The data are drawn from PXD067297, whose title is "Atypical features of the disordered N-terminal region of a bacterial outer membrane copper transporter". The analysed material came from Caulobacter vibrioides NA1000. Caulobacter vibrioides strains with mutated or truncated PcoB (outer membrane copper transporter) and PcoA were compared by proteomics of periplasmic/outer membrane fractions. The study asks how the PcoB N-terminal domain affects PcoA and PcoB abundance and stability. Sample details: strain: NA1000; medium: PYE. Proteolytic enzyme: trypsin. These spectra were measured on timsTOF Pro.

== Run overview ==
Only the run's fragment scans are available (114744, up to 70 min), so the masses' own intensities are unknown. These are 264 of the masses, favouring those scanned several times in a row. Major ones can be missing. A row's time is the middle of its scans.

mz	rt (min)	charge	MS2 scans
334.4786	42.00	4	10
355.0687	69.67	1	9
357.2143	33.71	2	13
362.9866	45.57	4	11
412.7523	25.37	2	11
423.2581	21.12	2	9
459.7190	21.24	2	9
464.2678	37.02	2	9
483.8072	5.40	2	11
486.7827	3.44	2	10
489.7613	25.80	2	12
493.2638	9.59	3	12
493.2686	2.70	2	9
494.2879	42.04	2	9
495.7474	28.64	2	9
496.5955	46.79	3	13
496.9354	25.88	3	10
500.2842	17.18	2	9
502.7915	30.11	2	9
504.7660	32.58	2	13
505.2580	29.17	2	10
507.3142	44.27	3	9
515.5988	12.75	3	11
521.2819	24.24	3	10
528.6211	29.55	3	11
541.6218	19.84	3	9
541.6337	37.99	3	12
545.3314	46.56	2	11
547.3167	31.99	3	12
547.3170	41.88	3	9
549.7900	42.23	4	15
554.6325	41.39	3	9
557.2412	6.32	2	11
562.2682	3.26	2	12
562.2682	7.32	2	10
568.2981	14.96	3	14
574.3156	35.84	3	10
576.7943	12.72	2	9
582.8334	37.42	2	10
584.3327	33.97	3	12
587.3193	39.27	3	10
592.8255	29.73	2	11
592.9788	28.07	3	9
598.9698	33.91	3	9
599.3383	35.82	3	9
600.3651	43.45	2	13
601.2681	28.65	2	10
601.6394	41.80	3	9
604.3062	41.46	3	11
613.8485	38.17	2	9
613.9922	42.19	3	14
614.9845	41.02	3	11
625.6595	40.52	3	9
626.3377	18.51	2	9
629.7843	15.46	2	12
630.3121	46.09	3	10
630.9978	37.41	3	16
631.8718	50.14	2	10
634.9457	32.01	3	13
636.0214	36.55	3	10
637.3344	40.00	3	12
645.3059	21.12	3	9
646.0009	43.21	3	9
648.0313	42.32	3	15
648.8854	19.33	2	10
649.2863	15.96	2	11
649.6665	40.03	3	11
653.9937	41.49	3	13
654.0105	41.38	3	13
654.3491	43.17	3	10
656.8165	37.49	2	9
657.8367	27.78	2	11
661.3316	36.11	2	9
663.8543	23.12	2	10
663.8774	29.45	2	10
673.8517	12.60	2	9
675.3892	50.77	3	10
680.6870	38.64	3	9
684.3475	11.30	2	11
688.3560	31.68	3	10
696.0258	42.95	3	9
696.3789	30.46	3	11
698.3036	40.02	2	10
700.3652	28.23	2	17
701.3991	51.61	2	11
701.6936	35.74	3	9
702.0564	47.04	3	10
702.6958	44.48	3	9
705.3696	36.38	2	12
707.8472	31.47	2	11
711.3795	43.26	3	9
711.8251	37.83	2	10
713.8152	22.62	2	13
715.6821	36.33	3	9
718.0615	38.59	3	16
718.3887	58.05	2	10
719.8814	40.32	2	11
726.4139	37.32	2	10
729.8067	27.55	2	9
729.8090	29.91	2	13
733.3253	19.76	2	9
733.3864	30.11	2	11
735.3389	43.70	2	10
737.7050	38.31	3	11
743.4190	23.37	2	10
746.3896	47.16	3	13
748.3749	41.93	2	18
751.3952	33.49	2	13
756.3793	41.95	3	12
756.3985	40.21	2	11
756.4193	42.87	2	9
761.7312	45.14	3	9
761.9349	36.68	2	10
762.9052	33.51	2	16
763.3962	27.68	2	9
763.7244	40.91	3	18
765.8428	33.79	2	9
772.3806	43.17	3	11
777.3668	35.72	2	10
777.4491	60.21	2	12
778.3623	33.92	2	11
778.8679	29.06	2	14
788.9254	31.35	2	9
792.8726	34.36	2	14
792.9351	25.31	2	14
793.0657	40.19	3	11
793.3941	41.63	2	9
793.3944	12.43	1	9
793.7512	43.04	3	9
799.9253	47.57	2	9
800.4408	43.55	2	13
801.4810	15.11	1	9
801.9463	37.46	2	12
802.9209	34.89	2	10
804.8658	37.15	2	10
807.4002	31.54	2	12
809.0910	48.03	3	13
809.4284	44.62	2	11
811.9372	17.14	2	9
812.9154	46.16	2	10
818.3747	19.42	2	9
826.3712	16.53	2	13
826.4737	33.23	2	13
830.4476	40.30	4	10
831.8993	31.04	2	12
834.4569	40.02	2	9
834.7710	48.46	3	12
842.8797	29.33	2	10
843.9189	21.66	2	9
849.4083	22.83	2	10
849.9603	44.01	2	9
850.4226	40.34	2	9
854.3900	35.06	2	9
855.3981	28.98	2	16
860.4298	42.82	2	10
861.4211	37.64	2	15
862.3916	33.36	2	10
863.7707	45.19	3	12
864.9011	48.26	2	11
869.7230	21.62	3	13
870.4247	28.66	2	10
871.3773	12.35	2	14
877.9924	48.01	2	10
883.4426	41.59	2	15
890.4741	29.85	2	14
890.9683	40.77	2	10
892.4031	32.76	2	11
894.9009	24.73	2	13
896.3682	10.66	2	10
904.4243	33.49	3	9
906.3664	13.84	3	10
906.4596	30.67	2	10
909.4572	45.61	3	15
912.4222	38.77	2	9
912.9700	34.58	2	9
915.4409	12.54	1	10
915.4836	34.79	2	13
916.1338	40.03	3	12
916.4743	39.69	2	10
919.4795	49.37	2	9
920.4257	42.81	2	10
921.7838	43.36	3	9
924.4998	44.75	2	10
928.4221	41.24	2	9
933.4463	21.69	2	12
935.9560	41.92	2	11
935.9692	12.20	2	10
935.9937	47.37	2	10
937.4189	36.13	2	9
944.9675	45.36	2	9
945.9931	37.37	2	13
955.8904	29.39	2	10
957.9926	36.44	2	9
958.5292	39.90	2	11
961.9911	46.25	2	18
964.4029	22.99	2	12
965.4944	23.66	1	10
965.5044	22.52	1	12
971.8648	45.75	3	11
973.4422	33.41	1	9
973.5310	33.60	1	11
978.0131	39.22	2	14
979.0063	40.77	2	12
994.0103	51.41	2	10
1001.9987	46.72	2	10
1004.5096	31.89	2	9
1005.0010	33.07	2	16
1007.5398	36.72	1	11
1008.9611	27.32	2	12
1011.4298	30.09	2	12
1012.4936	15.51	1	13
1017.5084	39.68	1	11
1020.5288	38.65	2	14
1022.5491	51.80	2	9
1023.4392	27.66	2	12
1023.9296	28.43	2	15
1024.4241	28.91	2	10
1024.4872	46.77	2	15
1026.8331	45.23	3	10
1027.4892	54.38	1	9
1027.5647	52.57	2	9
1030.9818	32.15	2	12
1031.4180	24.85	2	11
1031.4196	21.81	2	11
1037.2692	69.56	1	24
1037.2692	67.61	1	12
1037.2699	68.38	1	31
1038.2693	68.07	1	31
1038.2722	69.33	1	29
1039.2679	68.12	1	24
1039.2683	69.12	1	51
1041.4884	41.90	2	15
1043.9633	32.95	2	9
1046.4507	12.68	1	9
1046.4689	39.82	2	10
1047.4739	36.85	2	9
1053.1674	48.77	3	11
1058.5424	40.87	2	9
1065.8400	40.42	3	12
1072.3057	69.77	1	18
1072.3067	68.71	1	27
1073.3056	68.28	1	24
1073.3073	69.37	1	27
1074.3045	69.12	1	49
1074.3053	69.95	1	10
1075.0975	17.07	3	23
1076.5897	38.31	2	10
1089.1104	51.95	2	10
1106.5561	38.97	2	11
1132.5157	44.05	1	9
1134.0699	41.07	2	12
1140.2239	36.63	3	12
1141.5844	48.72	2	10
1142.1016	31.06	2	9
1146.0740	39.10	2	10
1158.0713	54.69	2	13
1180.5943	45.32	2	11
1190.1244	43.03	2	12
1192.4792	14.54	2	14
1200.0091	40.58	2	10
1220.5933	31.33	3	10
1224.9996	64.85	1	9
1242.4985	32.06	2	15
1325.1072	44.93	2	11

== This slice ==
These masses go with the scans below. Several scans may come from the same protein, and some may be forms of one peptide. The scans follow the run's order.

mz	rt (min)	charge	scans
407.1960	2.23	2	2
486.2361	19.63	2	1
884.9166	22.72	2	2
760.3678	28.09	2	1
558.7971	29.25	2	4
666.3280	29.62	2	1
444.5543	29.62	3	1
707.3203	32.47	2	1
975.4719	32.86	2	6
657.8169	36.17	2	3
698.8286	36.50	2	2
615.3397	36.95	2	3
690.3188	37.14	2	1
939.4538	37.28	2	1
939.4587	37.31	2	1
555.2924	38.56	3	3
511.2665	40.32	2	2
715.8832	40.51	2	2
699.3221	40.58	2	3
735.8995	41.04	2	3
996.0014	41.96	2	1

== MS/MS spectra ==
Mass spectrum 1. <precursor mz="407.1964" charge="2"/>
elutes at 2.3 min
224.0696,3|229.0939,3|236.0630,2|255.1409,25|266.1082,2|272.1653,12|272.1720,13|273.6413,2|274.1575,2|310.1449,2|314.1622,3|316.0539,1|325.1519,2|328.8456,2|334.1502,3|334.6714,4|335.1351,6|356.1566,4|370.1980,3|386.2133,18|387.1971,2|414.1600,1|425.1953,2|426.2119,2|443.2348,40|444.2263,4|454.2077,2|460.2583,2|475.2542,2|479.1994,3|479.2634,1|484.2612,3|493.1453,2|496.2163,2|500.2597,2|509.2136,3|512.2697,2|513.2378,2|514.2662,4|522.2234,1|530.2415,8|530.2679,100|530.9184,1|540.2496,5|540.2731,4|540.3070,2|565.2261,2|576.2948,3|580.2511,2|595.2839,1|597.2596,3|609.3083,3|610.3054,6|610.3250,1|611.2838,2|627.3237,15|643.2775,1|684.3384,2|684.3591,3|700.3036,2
Explained peaks:
* 272.1720 = y2
* 386.2133 = y3
* 443.2348 = y4
* 530.2679 = y5
* 627.3237 = y6
* 314.1622 = y6(2+)
* 684.3384 = y7
* 255.1409 = y2-NH3
* 426.2119 = y4-NH3
* 513.2378 = y5-NH3
* 609.3083 = y6-H2O
* 356.1566 = internal PSGN
Candidate: EGPSGNPR
Certainty: secure, 99%
Protein: Tol-Pal system protein TolB (tolB, Q9A3H4)

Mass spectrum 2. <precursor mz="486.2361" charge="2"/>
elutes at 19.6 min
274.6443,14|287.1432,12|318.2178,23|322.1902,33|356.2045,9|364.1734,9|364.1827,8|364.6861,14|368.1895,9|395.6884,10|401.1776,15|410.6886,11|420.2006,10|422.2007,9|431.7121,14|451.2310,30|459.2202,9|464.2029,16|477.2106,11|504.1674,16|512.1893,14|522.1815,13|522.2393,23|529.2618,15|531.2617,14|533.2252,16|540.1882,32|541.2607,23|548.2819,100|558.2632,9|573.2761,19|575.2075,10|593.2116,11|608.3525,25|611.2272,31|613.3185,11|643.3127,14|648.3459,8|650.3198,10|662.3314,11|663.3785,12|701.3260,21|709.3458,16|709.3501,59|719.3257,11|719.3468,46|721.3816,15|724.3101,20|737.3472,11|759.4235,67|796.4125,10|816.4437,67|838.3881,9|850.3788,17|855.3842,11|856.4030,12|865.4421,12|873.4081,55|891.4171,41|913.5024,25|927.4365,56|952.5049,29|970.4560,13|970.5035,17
Explained peaks: none made
Candidate: not identified

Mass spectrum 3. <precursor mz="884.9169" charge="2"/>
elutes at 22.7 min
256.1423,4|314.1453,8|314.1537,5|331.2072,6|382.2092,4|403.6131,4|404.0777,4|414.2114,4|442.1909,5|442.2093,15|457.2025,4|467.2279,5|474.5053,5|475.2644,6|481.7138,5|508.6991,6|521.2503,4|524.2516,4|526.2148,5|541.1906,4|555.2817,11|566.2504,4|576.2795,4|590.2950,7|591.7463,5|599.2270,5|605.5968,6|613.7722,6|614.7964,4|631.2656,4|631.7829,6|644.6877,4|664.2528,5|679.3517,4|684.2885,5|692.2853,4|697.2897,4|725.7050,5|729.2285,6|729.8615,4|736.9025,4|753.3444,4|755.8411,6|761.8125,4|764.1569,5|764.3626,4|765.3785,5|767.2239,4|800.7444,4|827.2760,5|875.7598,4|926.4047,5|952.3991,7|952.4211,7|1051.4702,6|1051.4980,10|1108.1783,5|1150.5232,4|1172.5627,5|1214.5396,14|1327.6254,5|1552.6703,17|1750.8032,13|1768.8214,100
Explained peaks:
* 331.2072 = y3
* 475.2644 = y5
* 590.2950 = y6
* 952.4211 = y9
* 1051.4702 = y10
* 1214.5396 = y11
* 1327.6254 = y12
* 314.1453 = b4
* 442.2093 = b5
* 555.2817 = b6
* 414.2114 = a5
* 1768.8214 = prec
Candidate: GGQAQIYVM[Oxidation]NTDGSGVR
Certainty: secure, 99%
Protein: Tol-Pal system protein TolB (tolB, Q9A3H4)

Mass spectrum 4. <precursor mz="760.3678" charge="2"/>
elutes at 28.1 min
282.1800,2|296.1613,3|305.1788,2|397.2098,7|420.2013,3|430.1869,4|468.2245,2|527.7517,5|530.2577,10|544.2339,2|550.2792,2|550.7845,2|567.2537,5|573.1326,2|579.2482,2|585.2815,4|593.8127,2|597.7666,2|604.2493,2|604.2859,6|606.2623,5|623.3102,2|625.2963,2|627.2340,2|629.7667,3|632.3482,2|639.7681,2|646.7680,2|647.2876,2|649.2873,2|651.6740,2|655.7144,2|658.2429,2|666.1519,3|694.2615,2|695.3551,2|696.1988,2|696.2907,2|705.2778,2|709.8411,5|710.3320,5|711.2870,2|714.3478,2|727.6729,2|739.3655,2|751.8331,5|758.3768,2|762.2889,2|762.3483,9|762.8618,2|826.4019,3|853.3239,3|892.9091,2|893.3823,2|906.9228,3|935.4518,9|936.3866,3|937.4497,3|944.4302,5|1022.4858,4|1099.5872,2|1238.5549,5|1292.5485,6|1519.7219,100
Explained peaks:
* 305.1788 = y3
* 420.2013 = y4
* 604.2859 = y6
* 935.4518 = y9
* 468.2245 = y9(2+)
* 1022.4858 = y10
* 1238.5549 = y12
* 282.1800 = b3
* 397.2098 = b4
* 585.2815 = b6
* 1519.7219 = prec
Candidate: PAIDTSPSFSPDGTK
Certainty: favoured, 80%
Protein: Tol-Pal system protein TolB (tolB, Q9A3H4), if the peptide is right

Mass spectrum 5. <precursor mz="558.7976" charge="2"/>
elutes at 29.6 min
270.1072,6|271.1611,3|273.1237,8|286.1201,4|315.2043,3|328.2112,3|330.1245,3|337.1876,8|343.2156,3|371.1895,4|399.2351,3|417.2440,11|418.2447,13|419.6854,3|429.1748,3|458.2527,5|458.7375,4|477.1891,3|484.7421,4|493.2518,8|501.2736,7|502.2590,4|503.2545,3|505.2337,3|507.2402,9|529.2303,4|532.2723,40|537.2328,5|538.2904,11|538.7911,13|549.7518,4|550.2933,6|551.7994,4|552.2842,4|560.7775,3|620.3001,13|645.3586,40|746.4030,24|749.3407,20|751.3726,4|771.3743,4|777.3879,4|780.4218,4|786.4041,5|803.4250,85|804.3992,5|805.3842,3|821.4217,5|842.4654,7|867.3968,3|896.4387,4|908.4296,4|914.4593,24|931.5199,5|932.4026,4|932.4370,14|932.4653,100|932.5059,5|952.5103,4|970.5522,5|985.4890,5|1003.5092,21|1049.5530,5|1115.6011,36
Explained peaks:
* 417.2440 = y3
* 532.2723 = y4
* 645.3586 = y5
* 746.4030 = y6
* 803.4250 = y7
* 932.4653 = y8
* 1003.5092 = y9
* 502.2590 = y9(2+)
* 371.1895 = b4
* 399.2351 = y3-H2O
* 786.4041 = y7-NH3
* 914.4593 = y8-H2O
* 985.4890 = y9-H2O
* 493.2518 = y9-H2O(2+)
* 550.2933 = prec-NH3(2+)
Candidate: LAEGTLDELR
Certainty: secure, 99%
Protein: ABC transporter ATP-binding protein (CCNA_00881, A0A0H3C816)

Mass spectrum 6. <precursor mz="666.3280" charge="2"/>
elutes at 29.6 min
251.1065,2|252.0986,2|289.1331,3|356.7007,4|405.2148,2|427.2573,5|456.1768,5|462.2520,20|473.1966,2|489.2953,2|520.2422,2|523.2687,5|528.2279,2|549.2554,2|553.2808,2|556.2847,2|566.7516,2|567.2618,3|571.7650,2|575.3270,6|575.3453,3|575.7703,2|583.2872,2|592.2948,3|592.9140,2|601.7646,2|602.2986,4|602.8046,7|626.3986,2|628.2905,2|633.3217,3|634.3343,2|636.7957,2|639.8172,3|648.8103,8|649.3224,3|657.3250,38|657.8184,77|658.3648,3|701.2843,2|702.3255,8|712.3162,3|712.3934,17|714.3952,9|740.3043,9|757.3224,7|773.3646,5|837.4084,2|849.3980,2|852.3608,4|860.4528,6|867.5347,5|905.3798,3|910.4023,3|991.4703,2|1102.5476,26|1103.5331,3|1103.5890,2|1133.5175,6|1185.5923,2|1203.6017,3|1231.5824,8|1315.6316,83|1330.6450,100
Explained peaks:
* 462.2520 = y4
* 575.3270 = y5
* 712.3934 = y6
* 356.7007 = y6(2+)
* 523.2687 = y9(2+)
* 1102.5476 = y10
* 1203.6017 = y11
* 602.2986 = y11(2+)
* 473.1966 = b5
* 757.3224 = b7
* 289.1331 = y2-NH3
* 1185.5923 = y11-H2O
* 456.1768 = b5-NH3
* 740.3043 = b7-NH3
* 910.4023 = b9-NH3
* 657.3250 = prec-H2O(2+)
* 657.8184 = prec-NH3(2+)
Candidate: QTGGEFHIGVMR
Certainty: secure, 99%
Protein: Tol-Pal system protein TolB (tolB, Q9A3H4)

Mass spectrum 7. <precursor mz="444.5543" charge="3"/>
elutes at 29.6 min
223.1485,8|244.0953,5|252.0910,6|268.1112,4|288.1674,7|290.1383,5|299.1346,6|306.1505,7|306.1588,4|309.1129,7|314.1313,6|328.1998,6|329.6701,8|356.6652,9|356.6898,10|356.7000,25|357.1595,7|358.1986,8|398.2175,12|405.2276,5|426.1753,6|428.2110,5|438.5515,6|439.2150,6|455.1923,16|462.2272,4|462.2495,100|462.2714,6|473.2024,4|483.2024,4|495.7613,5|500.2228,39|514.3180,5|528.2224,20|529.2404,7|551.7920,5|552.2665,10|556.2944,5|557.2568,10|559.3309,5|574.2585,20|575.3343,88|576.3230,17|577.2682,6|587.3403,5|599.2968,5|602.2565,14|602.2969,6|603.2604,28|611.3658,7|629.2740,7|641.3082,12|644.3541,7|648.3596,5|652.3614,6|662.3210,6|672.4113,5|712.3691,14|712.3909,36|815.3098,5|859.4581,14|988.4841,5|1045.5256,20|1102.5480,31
Same neutral mass as scan 6, in a different charge state and at about the same time. Shared peaks include that scan's b5, y4, y5, y6, y6(2+), y10 and y11(2+).
Explained peaks:
* 306.1588 = y2
* 405.2276 = y3
* 462.2495 = y4
* 575.3343 = y5
* 288.1674 = y5(2+)
* 712.3909 = y6
* 356.7000 = y6(2+)
* 859.4581 = y7
* 1045.5256 = y9
* 1102.5480 = y10
* 602.2969 = y11(2+)
* 473.2024 = b5
* 455.1923 = b5-H2O
* 602.2565 = b6-H2O
* 438.5515 = prec-H2O(3+)
* 398.2175 = internal FHI
Candidate: QTGGEFHIGVMR
Certainty: secure, 99%
Protein: Tol-Pal system protein TolB (tolB, Q9A3H4)

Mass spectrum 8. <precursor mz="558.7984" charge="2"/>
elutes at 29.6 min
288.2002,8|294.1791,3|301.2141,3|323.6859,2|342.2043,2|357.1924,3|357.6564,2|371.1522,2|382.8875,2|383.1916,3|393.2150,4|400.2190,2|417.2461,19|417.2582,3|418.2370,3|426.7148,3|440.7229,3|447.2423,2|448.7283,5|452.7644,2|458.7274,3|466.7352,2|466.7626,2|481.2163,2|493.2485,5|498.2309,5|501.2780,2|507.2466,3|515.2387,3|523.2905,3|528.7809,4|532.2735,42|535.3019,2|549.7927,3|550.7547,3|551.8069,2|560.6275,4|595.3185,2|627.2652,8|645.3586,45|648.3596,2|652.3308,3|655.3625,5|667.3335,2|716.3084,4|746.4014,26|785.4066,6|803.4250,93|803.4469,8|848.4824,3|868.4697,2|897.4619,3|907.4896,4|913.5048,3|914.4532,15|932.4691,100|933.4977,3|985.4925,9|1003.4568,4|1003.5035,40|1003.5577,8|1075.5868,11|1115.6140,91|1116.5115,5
Same precursor as scan 5 and at about the same time. Recurring here: scan 5's y3, y4, y5, y6, y7, y8 and y9.
Explained peaks:
* 288.2002 = y2
* 417.2461 = y3
* 532.2735 = y4
* 645.3586 = y5
* 746.4014 = y6
* 803.4250 = y7
* 932.4691 = y8
* 466.7352 = y8(2+)
* 1003.5035 = y9
* 400.2190 = y3-NH3
* 515.2387 = y4-NH3
* 785.4066 = y7-H2O
* 393.2150 = y7-H2O(2+)
* 914.4532 = y8-H2O
* 985.4925 = y9-H2O
* 493.2485 = y9-H2O(2+)
* 549.7927 = prec-H2O(2+)
Candidate: LAEGTLDELR
Certainty: secure, 99%
Protein: ABC transporter ATP-binding protein (CCNA_00881, A0A0H3C816)

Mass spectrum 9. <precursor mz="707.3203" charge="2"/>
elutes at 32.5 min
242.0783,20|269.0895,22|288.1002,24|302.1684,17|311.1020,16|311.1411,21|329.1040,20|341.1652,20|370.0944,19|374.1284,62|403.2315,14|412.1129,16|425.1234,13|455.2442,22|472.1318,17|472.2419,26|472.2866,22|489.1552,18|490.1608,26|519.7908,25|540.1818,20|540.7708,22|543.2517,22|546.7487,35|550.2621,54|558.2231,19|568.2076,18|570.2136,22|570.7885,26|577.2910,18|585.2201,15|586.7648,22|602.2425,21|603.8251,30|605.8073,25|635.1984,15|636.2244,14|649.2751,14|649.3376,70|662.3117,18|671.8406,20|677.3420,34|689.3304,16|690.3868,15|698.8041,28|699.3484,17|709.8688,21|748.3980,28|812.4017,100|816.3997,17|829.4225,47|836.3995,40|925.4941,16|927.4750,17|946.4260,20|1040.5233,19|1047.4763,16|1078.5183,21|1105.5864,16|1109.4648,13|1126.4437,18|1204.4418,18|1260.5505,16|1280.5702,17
Explained peaks:
* 403.2315 = y3
* 550.2621 = y4
* 649.3376 = y5
* 812.4017 = y6
* 925.4941 = y7
* 1040.5233 = y8
* 374.1284 = b4
* 489.1552 = b5
* 602.2425 = b6
* 1126.4437 = b10
* 748.3980 = y6-CH4SO
* 1280.5702 = y11-H2O
* 269.0895 = b3-H2O
* 472.1318 = b5-NH3
* 585.2201 = b6-NH3
* 698.8041 = prec-NH3(2+)
Candidate: N[Deamidated]GNSDIYVM[Oxidation]DLR
Certainty: favoured, 65%
Next best: NGN[Deamidated]SDIYVM[Oxidation]DLR (outside chance, 25%)
Protein: Tol-Pal system protein TolB (tolB, Q9A3H4)

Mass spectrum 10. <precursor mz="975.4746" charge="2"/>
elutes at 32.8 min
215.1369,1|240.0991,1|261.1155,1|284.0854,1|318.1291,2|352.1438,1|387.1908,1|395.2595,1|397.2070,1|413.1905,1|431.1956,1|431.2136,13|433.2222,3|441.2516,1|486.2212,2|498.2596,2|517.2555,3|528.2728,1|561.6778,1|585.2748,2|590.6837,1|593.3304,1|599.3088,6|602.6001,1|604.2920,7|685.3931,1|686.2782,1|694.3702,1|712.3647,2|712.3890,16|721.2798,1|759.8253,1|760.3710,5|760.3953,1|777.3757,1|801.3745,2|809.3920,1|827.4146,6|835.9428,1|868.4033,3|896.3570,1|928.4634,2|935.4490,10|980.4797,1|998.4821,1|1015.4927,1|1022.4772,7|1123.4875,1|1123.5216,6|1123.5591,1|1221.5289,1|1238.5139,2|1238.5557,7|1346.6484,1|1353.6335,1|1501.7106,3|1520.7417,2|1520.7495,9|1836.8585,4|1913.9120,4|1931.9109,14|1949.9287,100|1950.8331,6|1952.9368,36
Explained peaks:
* 517.2555 = y5
* 604.2920 = y6
* 935.4490 = y9
* 1022.4772 = y10
* 1123.5216 = y11
* 1238.5557 = y12
* 760.3710 = y15(2+)
* 868.4033 = y17(2+)
* 1836.8585 = y18
* 215.1369 = b2
* 431.2136 = b4
* 528.2728 = b5
* 599.3088 = b6
* 712.3890 = b7
* 827.4146 = b8
* 928.4634 = b9
* 1015.4927 = b10
* 1346.6484 = b13
* 1221.5289 = y12-NH3
* 1501.7106 = y15-H2O
* 694.3702 = b7-H2O
* 1949.9287 = prec
* 318.1291 = internal TTD
* 397.2070 = internal DPAI
* 498.2596 = internal PAIDT
Candidate: ITTDPAIDTSPSFSPDGTK
Certainty: secure, 99%
Protein: Tol-Pal system protein TolB (tolB, Q9A3H4)

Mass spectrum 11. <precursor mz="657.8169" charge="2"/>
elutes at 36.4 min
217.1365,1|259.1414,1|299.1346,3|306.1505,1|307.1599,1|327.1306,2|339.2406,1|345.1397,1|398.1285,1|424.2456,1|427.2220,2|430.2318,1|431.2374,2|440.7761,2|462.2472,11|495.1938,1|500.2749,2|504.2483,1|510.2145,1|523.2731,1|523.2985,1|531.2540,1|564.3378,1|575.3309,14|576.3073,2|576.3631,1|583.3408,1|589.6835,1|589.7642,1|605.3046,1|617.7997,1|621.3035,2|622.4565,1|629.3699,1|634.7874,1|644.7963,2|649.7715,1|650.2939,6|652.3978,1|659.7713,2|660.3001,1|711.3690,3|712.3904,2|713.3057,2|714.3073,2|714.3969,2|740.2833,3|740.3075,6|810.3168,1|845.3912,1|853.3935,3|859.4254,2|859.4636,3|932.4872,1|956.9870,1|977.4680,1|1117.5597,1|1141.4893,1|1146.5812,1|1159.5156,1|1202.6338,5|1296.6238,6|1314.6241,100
Compared with scan 7, the neutral mass is about 17.02 Da lighter. Shared peaks include scan 7's y4, y5, y6 and y7.
Explained peaks:
* 462.2472 = y4
* 575.3309 = y5
* 712.3904 = y6
* 859.4636 = y7
* 430.2318 = y7(2+)
* 523.2731 = y9(2+)
* 327.1306 = b4
* 740.3075 = b7
* 853.3935 = b8
* 299.1346 = a4
* 1314.6241 = prec
Candidate: [Gln->pyro-Glu]-QTGGEFHIGVMR
Certainty: secure, 99%
Protein: Tol-Pal system protein TolB (tolB, Q9A3H4)

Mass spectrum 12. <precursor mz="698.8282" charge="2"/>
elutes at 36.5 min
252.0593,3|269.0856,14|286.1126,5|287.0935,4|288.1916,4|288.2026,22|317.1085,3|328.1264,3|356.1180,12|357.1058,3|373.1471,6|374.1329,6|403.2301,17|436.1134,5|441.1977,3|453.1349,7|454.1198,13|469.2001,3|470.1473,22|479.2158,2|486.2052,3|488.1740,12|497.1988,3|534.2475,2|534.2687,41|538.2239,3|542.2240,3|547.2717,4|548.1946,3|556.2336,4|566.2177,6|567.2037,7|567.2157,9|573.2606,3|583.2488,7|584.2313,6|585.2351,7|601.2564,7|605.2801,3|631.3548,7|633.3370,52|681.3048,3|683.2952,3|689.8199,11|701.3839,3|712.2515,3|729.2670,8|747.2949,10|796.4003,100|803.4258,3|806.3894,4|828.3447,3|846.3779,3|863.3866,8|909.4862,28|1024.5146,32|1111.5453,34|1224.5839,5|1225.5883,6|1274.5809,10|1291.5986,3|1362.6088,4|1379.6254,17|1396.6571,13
Explained peaks:
* 288.2026 = y2
* 403.2301 = y3
* 534.2687 = y4
* 633.3370 = y5
* 796.4003 = y6
* 909.4862 = y7
* 1024.5146 = y8
* 1111.5453 = y9
* 1225.5883 = y10
* 286.1126 = b3
* 373.1471 = b4
* 488.1740 = b5
* 601.2564 = b6
* 863.3866 = b8
* 547.2717 = y9-H2O(2+)
* 269.0856 = b3-NH3
* 356.1180 = b4-NH3
* 583.2488 = b6-H2O
* 584.2313 = b6-NH3
* 747.2949 = b7-NH3
* 573.2606 = a6
* 689.8199 = prec-H2O(2+)
* 1396.6571 = prec
* 317.1085 = internal NSD
* 374.1329 = internal GNSD
* 479.2158 = internal SDIY
Candidate: NGNSDIYVMDLR
Certainty: secure, 99%
Protein: Tol-Pal system protein TolB (tolB, Q9A3H4)

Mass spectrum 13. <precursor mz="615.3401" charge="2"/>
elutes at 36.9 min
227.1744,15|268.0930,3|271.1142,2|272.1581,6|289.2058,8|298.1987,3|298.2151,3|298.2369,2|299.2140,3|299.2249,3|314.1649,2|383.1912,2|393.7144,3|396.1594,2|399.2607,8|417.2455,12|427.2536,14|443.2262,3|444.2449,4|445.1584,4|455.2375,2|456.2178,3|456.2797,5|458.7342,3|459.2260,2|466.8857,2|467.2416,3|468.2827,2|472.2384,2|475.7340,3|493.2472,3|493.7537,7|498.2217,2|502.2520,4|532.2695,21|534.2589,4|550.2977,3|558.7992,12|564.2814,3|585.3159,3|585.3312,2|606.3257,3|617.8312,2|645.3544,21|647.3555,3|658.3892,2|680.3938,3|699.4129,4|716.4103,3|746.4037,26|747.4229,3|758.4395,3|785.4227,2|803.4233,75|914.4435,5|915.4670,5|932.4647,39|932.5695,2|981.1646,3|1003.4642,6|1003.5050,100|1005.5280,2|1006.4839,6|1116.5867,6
Compared with scan 8, this peptide measures about 113.08 Da heavier. Recurring here: scan 8's y3, y4, y5, y6, y7, y8 and y9.
Explained peaks:
* 417.2455 = y3
* 532.2695 = y4
* 645.3544 = y5
* 746.4037 = y6
* 803.4233 = y7
* 932.4647 = y8
* 1003.5050 = y9
* 502.2520 = y9(2+)
* 1116.5867 = y10
* 558.7992 = y10(2+)
* 227.1744 = b2
* 298.2151 = b3
* 427.2536 = b4
* 585.3312 = b6
* 785.4227 = y7-H2O
* 914.4435 = y8-H2O
* 493.2472 = y9-H2O(2+)
* 680.3938 = b7-H2O
* 399.2607 = a4
* 606.3257 = prec-H2O(2+)
* 272.1581 = internal GTL
Candidate: LLAEGTLDELR
Certainty: secure, 99%
Protein: ABC transporter ATP-binding protein (CCNA_00881, A0A0H3C816)

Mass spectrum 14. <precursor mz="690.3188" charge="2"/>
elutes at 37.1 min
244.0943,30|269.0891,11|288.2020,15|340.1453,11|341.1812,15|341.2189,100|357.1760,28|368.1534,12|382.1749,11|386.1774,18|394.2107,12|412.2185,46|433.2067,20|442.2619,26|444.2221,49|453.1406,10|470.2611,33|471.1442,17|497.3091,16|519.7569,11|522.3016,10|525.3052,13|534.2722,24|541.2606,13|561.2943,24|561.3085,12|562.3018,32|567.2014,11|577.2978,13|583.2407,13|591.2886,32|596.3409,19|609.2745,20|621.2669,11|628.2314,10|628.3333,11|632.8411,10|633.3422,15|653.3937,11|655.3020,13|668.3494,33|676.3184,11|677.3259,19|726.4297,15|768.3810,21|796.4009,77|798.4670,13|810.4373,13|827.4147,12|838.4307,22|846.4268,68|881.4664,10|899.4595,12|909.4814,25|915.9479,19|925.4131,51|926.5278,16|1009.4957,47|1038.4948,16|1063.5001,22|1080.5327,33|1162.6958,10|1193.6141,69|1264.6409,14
Explained peaks:
* 288.2020 = y2
* 534.2722 = y4
* 633.3422 = y5
* 796.4009 = y6
* 909.4814 = y7
* 269.0891 = b3
* 471.1442 = b5
* 453.1406 = b5-H2O
* 567.2014 = b6-NH3
Candidate: N[Ammonia-loss]GNSDIYVMDLR
Certainty: outside chance, 20%
Next best: NGN[Ammonia-loss]SDIYVMDLR (outside chance, 20%)
Protein: Tol-Pal system protein TolB (tolB, Q9A3H4), if the peptide is right

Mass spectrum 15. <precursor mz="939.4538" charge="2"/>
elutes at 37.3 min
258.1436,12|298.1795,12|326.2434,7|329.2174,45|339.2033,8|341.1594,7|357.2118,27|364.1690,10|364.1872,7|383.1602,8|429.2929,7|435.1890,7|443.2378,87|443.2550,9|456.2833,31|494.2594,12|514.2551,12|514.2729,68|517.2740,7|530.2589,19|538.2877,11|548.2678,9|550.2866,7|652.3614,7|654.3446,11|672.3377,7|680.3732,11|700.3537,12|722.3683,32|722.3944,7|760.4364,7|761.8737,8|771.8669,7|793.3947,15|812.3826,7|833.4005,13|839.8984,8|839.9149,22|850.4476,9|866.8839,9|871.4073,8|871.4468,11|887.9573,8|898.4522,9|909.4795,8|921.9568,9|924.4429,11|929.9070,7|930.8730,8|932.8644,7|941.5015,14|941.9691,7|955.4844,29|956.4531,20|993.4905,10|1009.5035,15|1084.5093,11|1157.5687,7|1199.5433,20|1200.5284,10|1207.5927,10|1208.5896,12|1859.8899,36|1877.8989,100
Explained peaks:
* 443.2378 = y4
* 514.2729 = y5
* 700.3537 = y6
* 898.4522 = y8
* 955.4844 = y9
* 1084.5093 = y10
* 1199.5433 = y11
* 298.1795 = b3-H2O
* 548.2678 = b5-H2O
* 1877.8989 = prec
* 364.1872 = internal SYL
Candidate: LTTSYLDEGPTWAPNGR
Certainty: probable, 90%
Protein: Tol-Pal system protein TolB (tolB, Q9A3H4)

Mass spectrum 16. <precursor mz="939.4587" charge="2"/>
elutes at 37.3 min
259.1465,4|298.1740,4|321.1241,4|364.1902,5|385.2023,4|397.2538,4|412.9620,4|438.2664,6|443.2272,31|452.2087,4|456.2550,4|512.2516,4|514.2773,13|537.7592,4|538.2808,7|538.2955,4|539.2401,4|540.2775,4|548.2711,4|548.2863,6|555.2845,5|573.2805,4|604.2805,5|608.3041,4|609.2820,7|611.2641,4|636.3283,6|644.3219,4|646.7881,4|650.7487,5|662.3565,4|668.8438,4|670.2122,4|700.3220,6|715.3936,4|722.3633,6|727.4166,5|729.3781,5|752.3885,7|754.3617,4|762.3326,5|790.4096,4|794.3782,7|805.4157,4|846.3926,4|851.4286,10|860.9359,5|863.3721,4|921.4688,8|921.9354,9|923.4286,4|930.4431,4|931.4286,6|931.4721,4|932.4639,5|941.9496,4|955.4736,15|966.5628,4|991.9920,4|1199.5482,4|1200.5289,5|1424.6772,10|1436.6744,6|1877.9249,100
Same precursor as scan 15 and at about the same time. Shared peaks include scan 15's y5, y9 and y11.
Explained peaks:
* 514.2773 = y5
* 955.4736 = y9
* 1199.5482 = y11
* 794.3782 = b7
* 923.4286 = b8
* 298.1740 = b3-H2O
* 385.2023 = b4-H2O
* 548.2711 = b5-H2O
* 930.4431 = prec-H2O(2+)
Candidate: LTTSYLDEGPTWAPNGR
Certainty: favoured, 80%
Protein: Tol-Pal system protein TolB (tolB, Q9A3H4), if the peptide is right

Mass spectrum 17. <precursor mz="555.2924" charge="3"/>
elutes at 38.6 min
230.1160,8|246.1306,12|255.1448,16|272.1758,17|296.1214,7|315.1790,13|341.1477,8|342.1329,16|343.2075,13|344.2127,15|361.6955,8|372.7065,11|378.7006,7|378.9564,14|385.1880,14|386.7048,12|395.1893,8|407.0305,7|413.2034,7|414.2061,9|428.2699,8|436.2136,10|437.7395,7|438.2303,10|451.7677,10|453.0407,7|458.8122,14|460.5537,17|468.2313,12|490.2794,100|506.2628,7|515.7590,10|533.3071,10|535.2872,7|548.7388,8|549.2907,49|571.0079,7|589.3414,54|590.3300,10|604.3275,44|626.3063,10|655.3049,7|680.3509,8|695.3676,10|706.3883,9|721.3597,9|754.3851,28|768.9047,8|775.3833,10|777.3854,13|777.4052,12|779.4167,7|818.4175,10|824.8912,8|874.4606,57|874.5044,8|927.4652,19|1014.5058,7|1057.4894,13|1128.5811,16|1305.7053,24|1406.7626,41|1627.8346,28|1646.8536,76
Explained peaks:
* 272.1758 = y2
* 343.2075 = y3
* 490.2794 = y4
* 589.3414 = y5
* 777.4052 = y7
* 874.4606 = y8
* 437.7395 = y8(2+)
* 1305.7053 = y12
* 1406.7626 = y13
* 255.1448 = y2-NH3
* 695.3676 = y13-NH3(2+)
* 341.1477 = b3-H2O
* 342.1329 = b3-NH3
* 626.3063 = b6-NH3
* 386.7048 = b7-H2O(2+)
* 927.4652 = b9-NH3
* 230.1160 = a2
* 549.2907 = prec-H2O(3+)
* 385.1880 = internal PGMV
Candidate: QETVGKFPGMVFAPR
Certainty: secure, 99%
Protein: Tol-Pal system protein TolB (tolB, Q9A3H4)

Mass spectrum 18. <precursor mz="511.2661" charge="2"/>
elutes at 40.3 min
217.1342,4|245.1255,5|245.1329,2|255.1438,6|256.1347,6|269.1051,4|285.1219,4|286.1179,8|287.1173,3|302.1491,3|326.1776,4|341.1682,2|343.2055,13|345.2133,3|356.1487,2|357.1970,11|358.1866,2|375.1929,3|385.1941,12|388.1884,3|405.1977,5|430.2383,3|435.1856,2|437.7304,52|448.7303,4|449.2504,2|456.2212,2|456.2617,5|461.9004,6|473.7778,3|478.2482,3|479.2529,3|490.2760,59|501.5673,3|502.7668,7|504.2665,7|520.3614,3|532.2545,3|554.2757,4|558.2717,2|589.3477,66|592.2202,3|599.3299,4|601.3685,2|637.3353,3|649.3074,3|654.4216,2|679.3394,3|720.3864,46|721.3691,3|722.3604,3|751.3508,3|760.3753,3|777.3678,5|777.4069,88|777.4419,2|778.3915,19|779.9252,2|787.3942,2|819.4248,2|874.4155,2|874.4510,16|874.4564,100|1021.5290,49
Compared with scan 17, the neutral mass is about 642.34 Da lighter. Shared peaks include scan 17's y3, y4, y5, y7, y8 and y8(2+).
Explained peaks:
* 343.2055 = y3
* 490.2760 = y4
* 589.3477 = y5
* 720.3864 = y6
* 777.4069 = y7
* 874.4564 = y8
* 437.7304 = y8(2+)
* 245.1255 = b2
* 302.1491 = b3
* 532.2545 = b5
* 679.3394 = b6
* 255.1438 = y2-NH3
* 326.1776 = y3-NH3
* 760.3753 = y7-NH3
* 217.1342 = a2
* 504.2665 = a5
* 1021.5290 = prec
Candidate: FPGMVFAPR
Certainty: secure, 99%
Protein: Tol-Pal system protein TolB (tolB, Q9A3H4)

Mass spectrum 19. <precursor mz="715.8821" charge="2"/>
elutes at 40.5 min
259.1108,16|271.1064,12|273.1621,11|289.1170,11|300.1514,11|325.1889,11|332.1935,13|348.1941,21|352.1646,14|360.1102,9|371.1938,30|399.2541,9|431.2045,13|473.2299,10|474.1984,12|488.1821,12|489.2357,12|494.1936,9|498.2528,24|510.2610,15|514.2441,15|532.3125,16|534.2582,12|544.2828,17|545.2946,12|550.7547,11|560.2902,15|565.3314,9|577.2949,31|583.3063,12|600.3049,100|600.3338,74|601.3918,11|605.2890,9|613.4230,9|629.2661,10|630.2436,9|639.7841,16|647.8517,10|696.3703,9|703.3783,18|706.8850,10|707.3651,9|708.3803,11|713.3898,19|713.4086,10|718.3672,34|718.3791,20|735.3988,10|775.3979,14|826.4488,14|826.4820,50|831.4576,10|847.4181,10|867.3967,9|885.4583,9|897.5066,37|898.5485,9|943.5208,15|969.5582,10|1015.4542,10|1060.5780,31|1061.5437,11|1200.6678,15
Explained peaks:
* 332.1935 = y4
* 600.3049 = y7
* 713.3898 = y8
* 826.4820 = y9
* 897.5066 = y10
* 1060.5780 = y11
* 371.1938 = b4
* 534.2582 = b5
* 605.2890 = b6
* 718.3791 = b7
* 831.4576 = b8
* 696.3703 = y8-NH3
* 577.2949 = a6
* 706.8850 = prec-H2O(2+)
* 707.3651 = prec-NH3(2+)
* 348.1941 = internal LYA
Candidate: AGELYALLGPNGAGK
Certainty: probable, 90%
Protein: ABC transporter ATP-binding protein (CCNA_00881, A0A0H3C816)

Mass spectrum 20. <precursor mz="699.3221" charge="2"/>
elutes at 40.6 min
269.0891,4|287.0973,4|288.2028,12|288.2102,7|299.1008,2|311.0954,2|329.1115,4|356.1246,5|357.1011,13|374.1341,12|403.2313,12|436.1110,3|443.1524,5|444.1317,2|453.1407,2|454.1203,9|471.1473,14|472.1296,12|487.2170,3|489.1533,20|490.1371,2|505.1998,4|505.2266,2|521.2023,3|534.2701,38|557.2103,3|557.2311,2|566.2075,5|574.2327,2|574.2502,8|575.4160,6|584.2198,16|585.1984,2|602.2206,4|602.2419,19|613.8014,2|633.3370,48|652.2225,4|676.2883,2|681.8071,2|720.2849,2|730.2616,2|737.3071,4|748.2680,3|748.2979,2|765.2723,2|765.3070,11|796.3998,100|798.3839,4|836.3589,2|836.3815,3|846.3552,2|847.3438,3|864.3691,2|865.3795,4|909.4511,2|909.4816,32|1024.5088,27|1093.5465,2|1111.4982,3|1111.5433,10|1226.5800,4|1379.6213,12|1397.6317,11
Relative to scan 12, this peptide measures about 0.99 Da heavier. The peaks in common include that scan's y2, y3, y4, y5, y6, y7, y8 and y9. Moved by the same mass: that scan's b3 to 287.0973, b4 to 374.1341, b5 to 489.1533, b6 to 602.2419, b8 to 864.3691.
Explained peaks:
* 288.2028 = y2
* 403.2313 = y3
* 534.2701 = y4
* 633.3370 = y5
* 796.3998 = y6
* 909.4816 = y7
* 1024.5088 = y8
* 1111.5433 = y9
* 287.0973 = b3
* 374.1341 = b4
* 489.1533 = b5
* 602.2419 = b6
* 765.3070 = b7
* 864.3691 = b8
* 1093.5465 = y9-H2O
* 269.0891 = b3-H2O
* 356.1246 = b4-H2O
* 357.1011 = b4-NH3
* 471.1473 = b5-H2O
* 472.1296 = b5-NH3
* 584.2198 = b6-H2O
* 748.2680 = b7-NH3
* 846.3552 = b8-H2O
* 847.3438 = b8-NH3
* 737.3071 = a7
* 836.3815 = a8
* 1397.6317 = prec
Candidate: N[Deamidated]GNSDIYVMDLR
Certainty: probable, 85%
Next best: NGN[Deamidated]SDIYVMDLR (outside chance, 15%)
Protein: Tol-Pal system protein TolB (tolB, Q9A3H4)

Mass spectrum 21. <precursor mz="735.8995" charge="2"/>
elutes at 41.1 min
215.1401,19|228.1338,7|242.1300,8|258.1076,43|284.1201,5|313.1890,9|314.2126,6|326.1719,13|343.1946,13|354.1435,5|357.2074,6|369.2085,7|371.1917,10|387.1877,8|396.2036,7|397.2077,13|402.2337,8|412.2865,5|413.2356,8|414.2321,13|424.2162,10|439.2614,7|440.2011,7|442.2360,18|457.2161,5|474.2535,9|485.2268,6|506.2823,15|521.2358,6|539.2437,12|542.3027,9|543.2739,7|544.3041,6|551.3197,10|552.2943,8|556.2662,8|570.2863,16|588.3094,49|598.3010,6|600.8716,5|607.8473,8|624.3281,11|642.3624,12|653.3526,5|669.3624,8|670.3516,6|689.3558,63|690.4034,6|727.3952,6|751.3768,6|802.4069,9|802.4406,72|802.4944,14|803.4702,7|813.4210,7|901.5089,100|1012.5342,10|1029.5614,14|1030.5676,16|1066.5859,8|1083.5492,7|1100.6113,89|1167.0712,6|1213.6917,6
Explained peaks:
* 588.3094 = y5
* 689.3558 = y6
* 802.4406 = y7
* 901.5089 = y8
* 1029.5614 = y9
* 1100.6113 = y10
* 1213.6917 = y11
* 258.1076 = b3
* 371.1917 = b4
* 570.2863 = b6
* 669.3624 = b7
* 1012.5342 = y9-NH3
* 506.2823 = y9-H2O(2+)
* 424.2162 = b5-H2O
* 343.1946 = a4
* 215.1401 = internal IT
* 228.1338 = internal QV
* 313.1890 = internal IAQ
* 1030.5676 = y9 iso1
Candidate: GAEIAQVITGNLER
Certainty: secure, 99%
Protein: Tol-Pal system protein TolB (tolB, Q9A3H4)

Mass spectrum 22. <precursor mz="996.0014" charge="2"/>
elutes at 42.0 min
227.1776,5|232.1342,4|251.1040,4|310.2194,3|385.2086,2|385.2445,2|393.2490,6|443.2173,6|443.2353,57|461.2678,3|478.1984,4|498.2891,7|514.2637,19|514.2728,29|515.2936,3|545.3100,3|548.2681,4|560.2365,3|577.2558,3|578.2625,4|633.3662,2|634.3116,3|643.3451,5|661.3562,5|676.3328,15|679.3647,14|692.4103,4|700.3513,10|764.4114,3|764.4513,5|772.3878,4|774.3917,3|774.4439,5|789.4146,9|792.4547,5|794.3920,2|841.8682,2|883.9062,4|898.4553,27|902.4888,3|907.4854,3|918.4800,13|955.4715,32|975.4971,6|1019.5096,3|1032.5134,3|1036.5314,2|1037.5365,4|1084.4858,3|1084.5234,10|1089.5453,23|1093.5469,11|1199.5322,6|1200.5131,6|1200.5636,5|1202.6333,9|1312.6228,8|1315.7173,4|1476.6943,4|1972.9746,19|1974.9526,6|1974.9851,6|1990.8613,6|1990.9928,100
Against scan 15, the neutral mass is about 113.10 Da heavier. Recurring here: scan 15's y4, y5, y6, y8, y9, y10 and y11.
Explained peaks:
* 443.2353 = y4
* 514.2728 = y5
* 700.3513 = y6
* 898.4553 = y8
* 955.4715 = y9
* 1084.5234 = y10
* 1199.5322 = y11
* 1312.6228 = y12
* 227.1776 = b2
* 679.3647 = b6
* 792.4547 = b7
* 907.4854 = b8
* 1036.5314 = b9
* 1093.5469 = b10
* 498.2891 = b5-H2O
* 661.3562 = b6-H2O
* 774.4439 = b7-H2O
* 764.4513 = a7
* 1990.9928 = prec
Candidate: LLTTSYLDEGPTWAPNGR
Certainty: secure, 99%
Protein: Tol-Pal system protein TolB (tolB, Q9A3H4)
Probably mixed in: AQYDVVIIGGGPGGYNAAIR/2 at m/z 996.02, with b6 676.3328, b7 789.4146, y9 918.4800, y10 975.4971, y12 1089.5453, y13 1202.6333, y14 1315.7173

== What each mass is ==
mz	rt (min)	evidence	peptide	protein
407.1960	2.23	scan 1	EGPSGNPR	tolB
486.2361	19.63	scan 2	unknown	-
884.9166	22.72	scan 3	GGQAQIYVM[Oxidation]NTDGSGVR	tolB
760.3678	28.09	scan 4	PAIDTSPSFSPDGTK (uncertain)	tolB, if the peptide is right
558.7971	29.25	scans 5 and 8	LAEGTLDELR	ABC transporter ATP-binding protein (A0A0H3C816)
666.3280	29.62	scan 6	QTGGEFHIGVMR	tolB
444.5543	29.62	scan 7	QTGGEFHIGVMR	tolB
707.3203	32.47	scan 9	N[Deamidated]GNSDIYVM[Oxidation]DLR (site uncertain)	tolB
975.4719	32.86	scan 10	ITTDPAIDTSPSFSPDGTK	tolB
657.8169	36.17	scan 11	[Gln->pyro-Glu]-QTGGEFHIGVMR	tolB
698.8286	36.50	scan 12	NGNSDIYVMDLR	tolB
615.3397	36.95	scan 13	LLAEGTLDELR	ABC transporter ATP-binding protein (A0A0H3C816)
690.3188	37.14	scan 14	N[Ammonia-loss]GNSDIYVMDLR (only a guess)	tolB, if the peptide is right
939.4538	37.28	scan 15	LTTSYLDEGPTWAPNGR	tolB
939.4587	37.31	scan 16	LTTSYLDEGPTWAPNGR (uncertain)	tolB, if the peptide is right
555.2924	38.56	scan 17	QETVGKFPGMVFAPR	tolB
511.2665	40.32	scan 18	FPGMVFAPR	tolB
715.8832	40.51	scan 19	AGELYALLGPNGAGK	ABC transporter ATP-binding protein (A0A0H3C816)
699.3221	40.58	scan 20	N[Deamidated]GNSDIYVMDLR (site uncertain)	tolB
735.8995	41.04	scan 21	GAEIAQVITGNLER	tolB
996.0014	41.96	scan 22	LLTTSYLDEGPTWAPNGR	tolB

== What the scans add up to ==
- Scans 1, 3, 6, 7, 9, 10, 11, 12, 15, 17, 18, 20, 21 and 22: 10 peptides of Tol-Pal system protein TolB (tolB, Q9A3H4). These scans cover residues 52-65, 237-251, 266-277, 284-302, 310-326, 352-363, 371-388 and 395-402 of its 432 residues. Scans 4, 14 and 16 may belong here too.
- Scans 5, 8, 13 and 19: 3 peptides of ABC transporter ATP-binding protein (CCNA_00881, A0A0H3C816). These scans cover residues 32-46 and 216-226 of its 250 residues.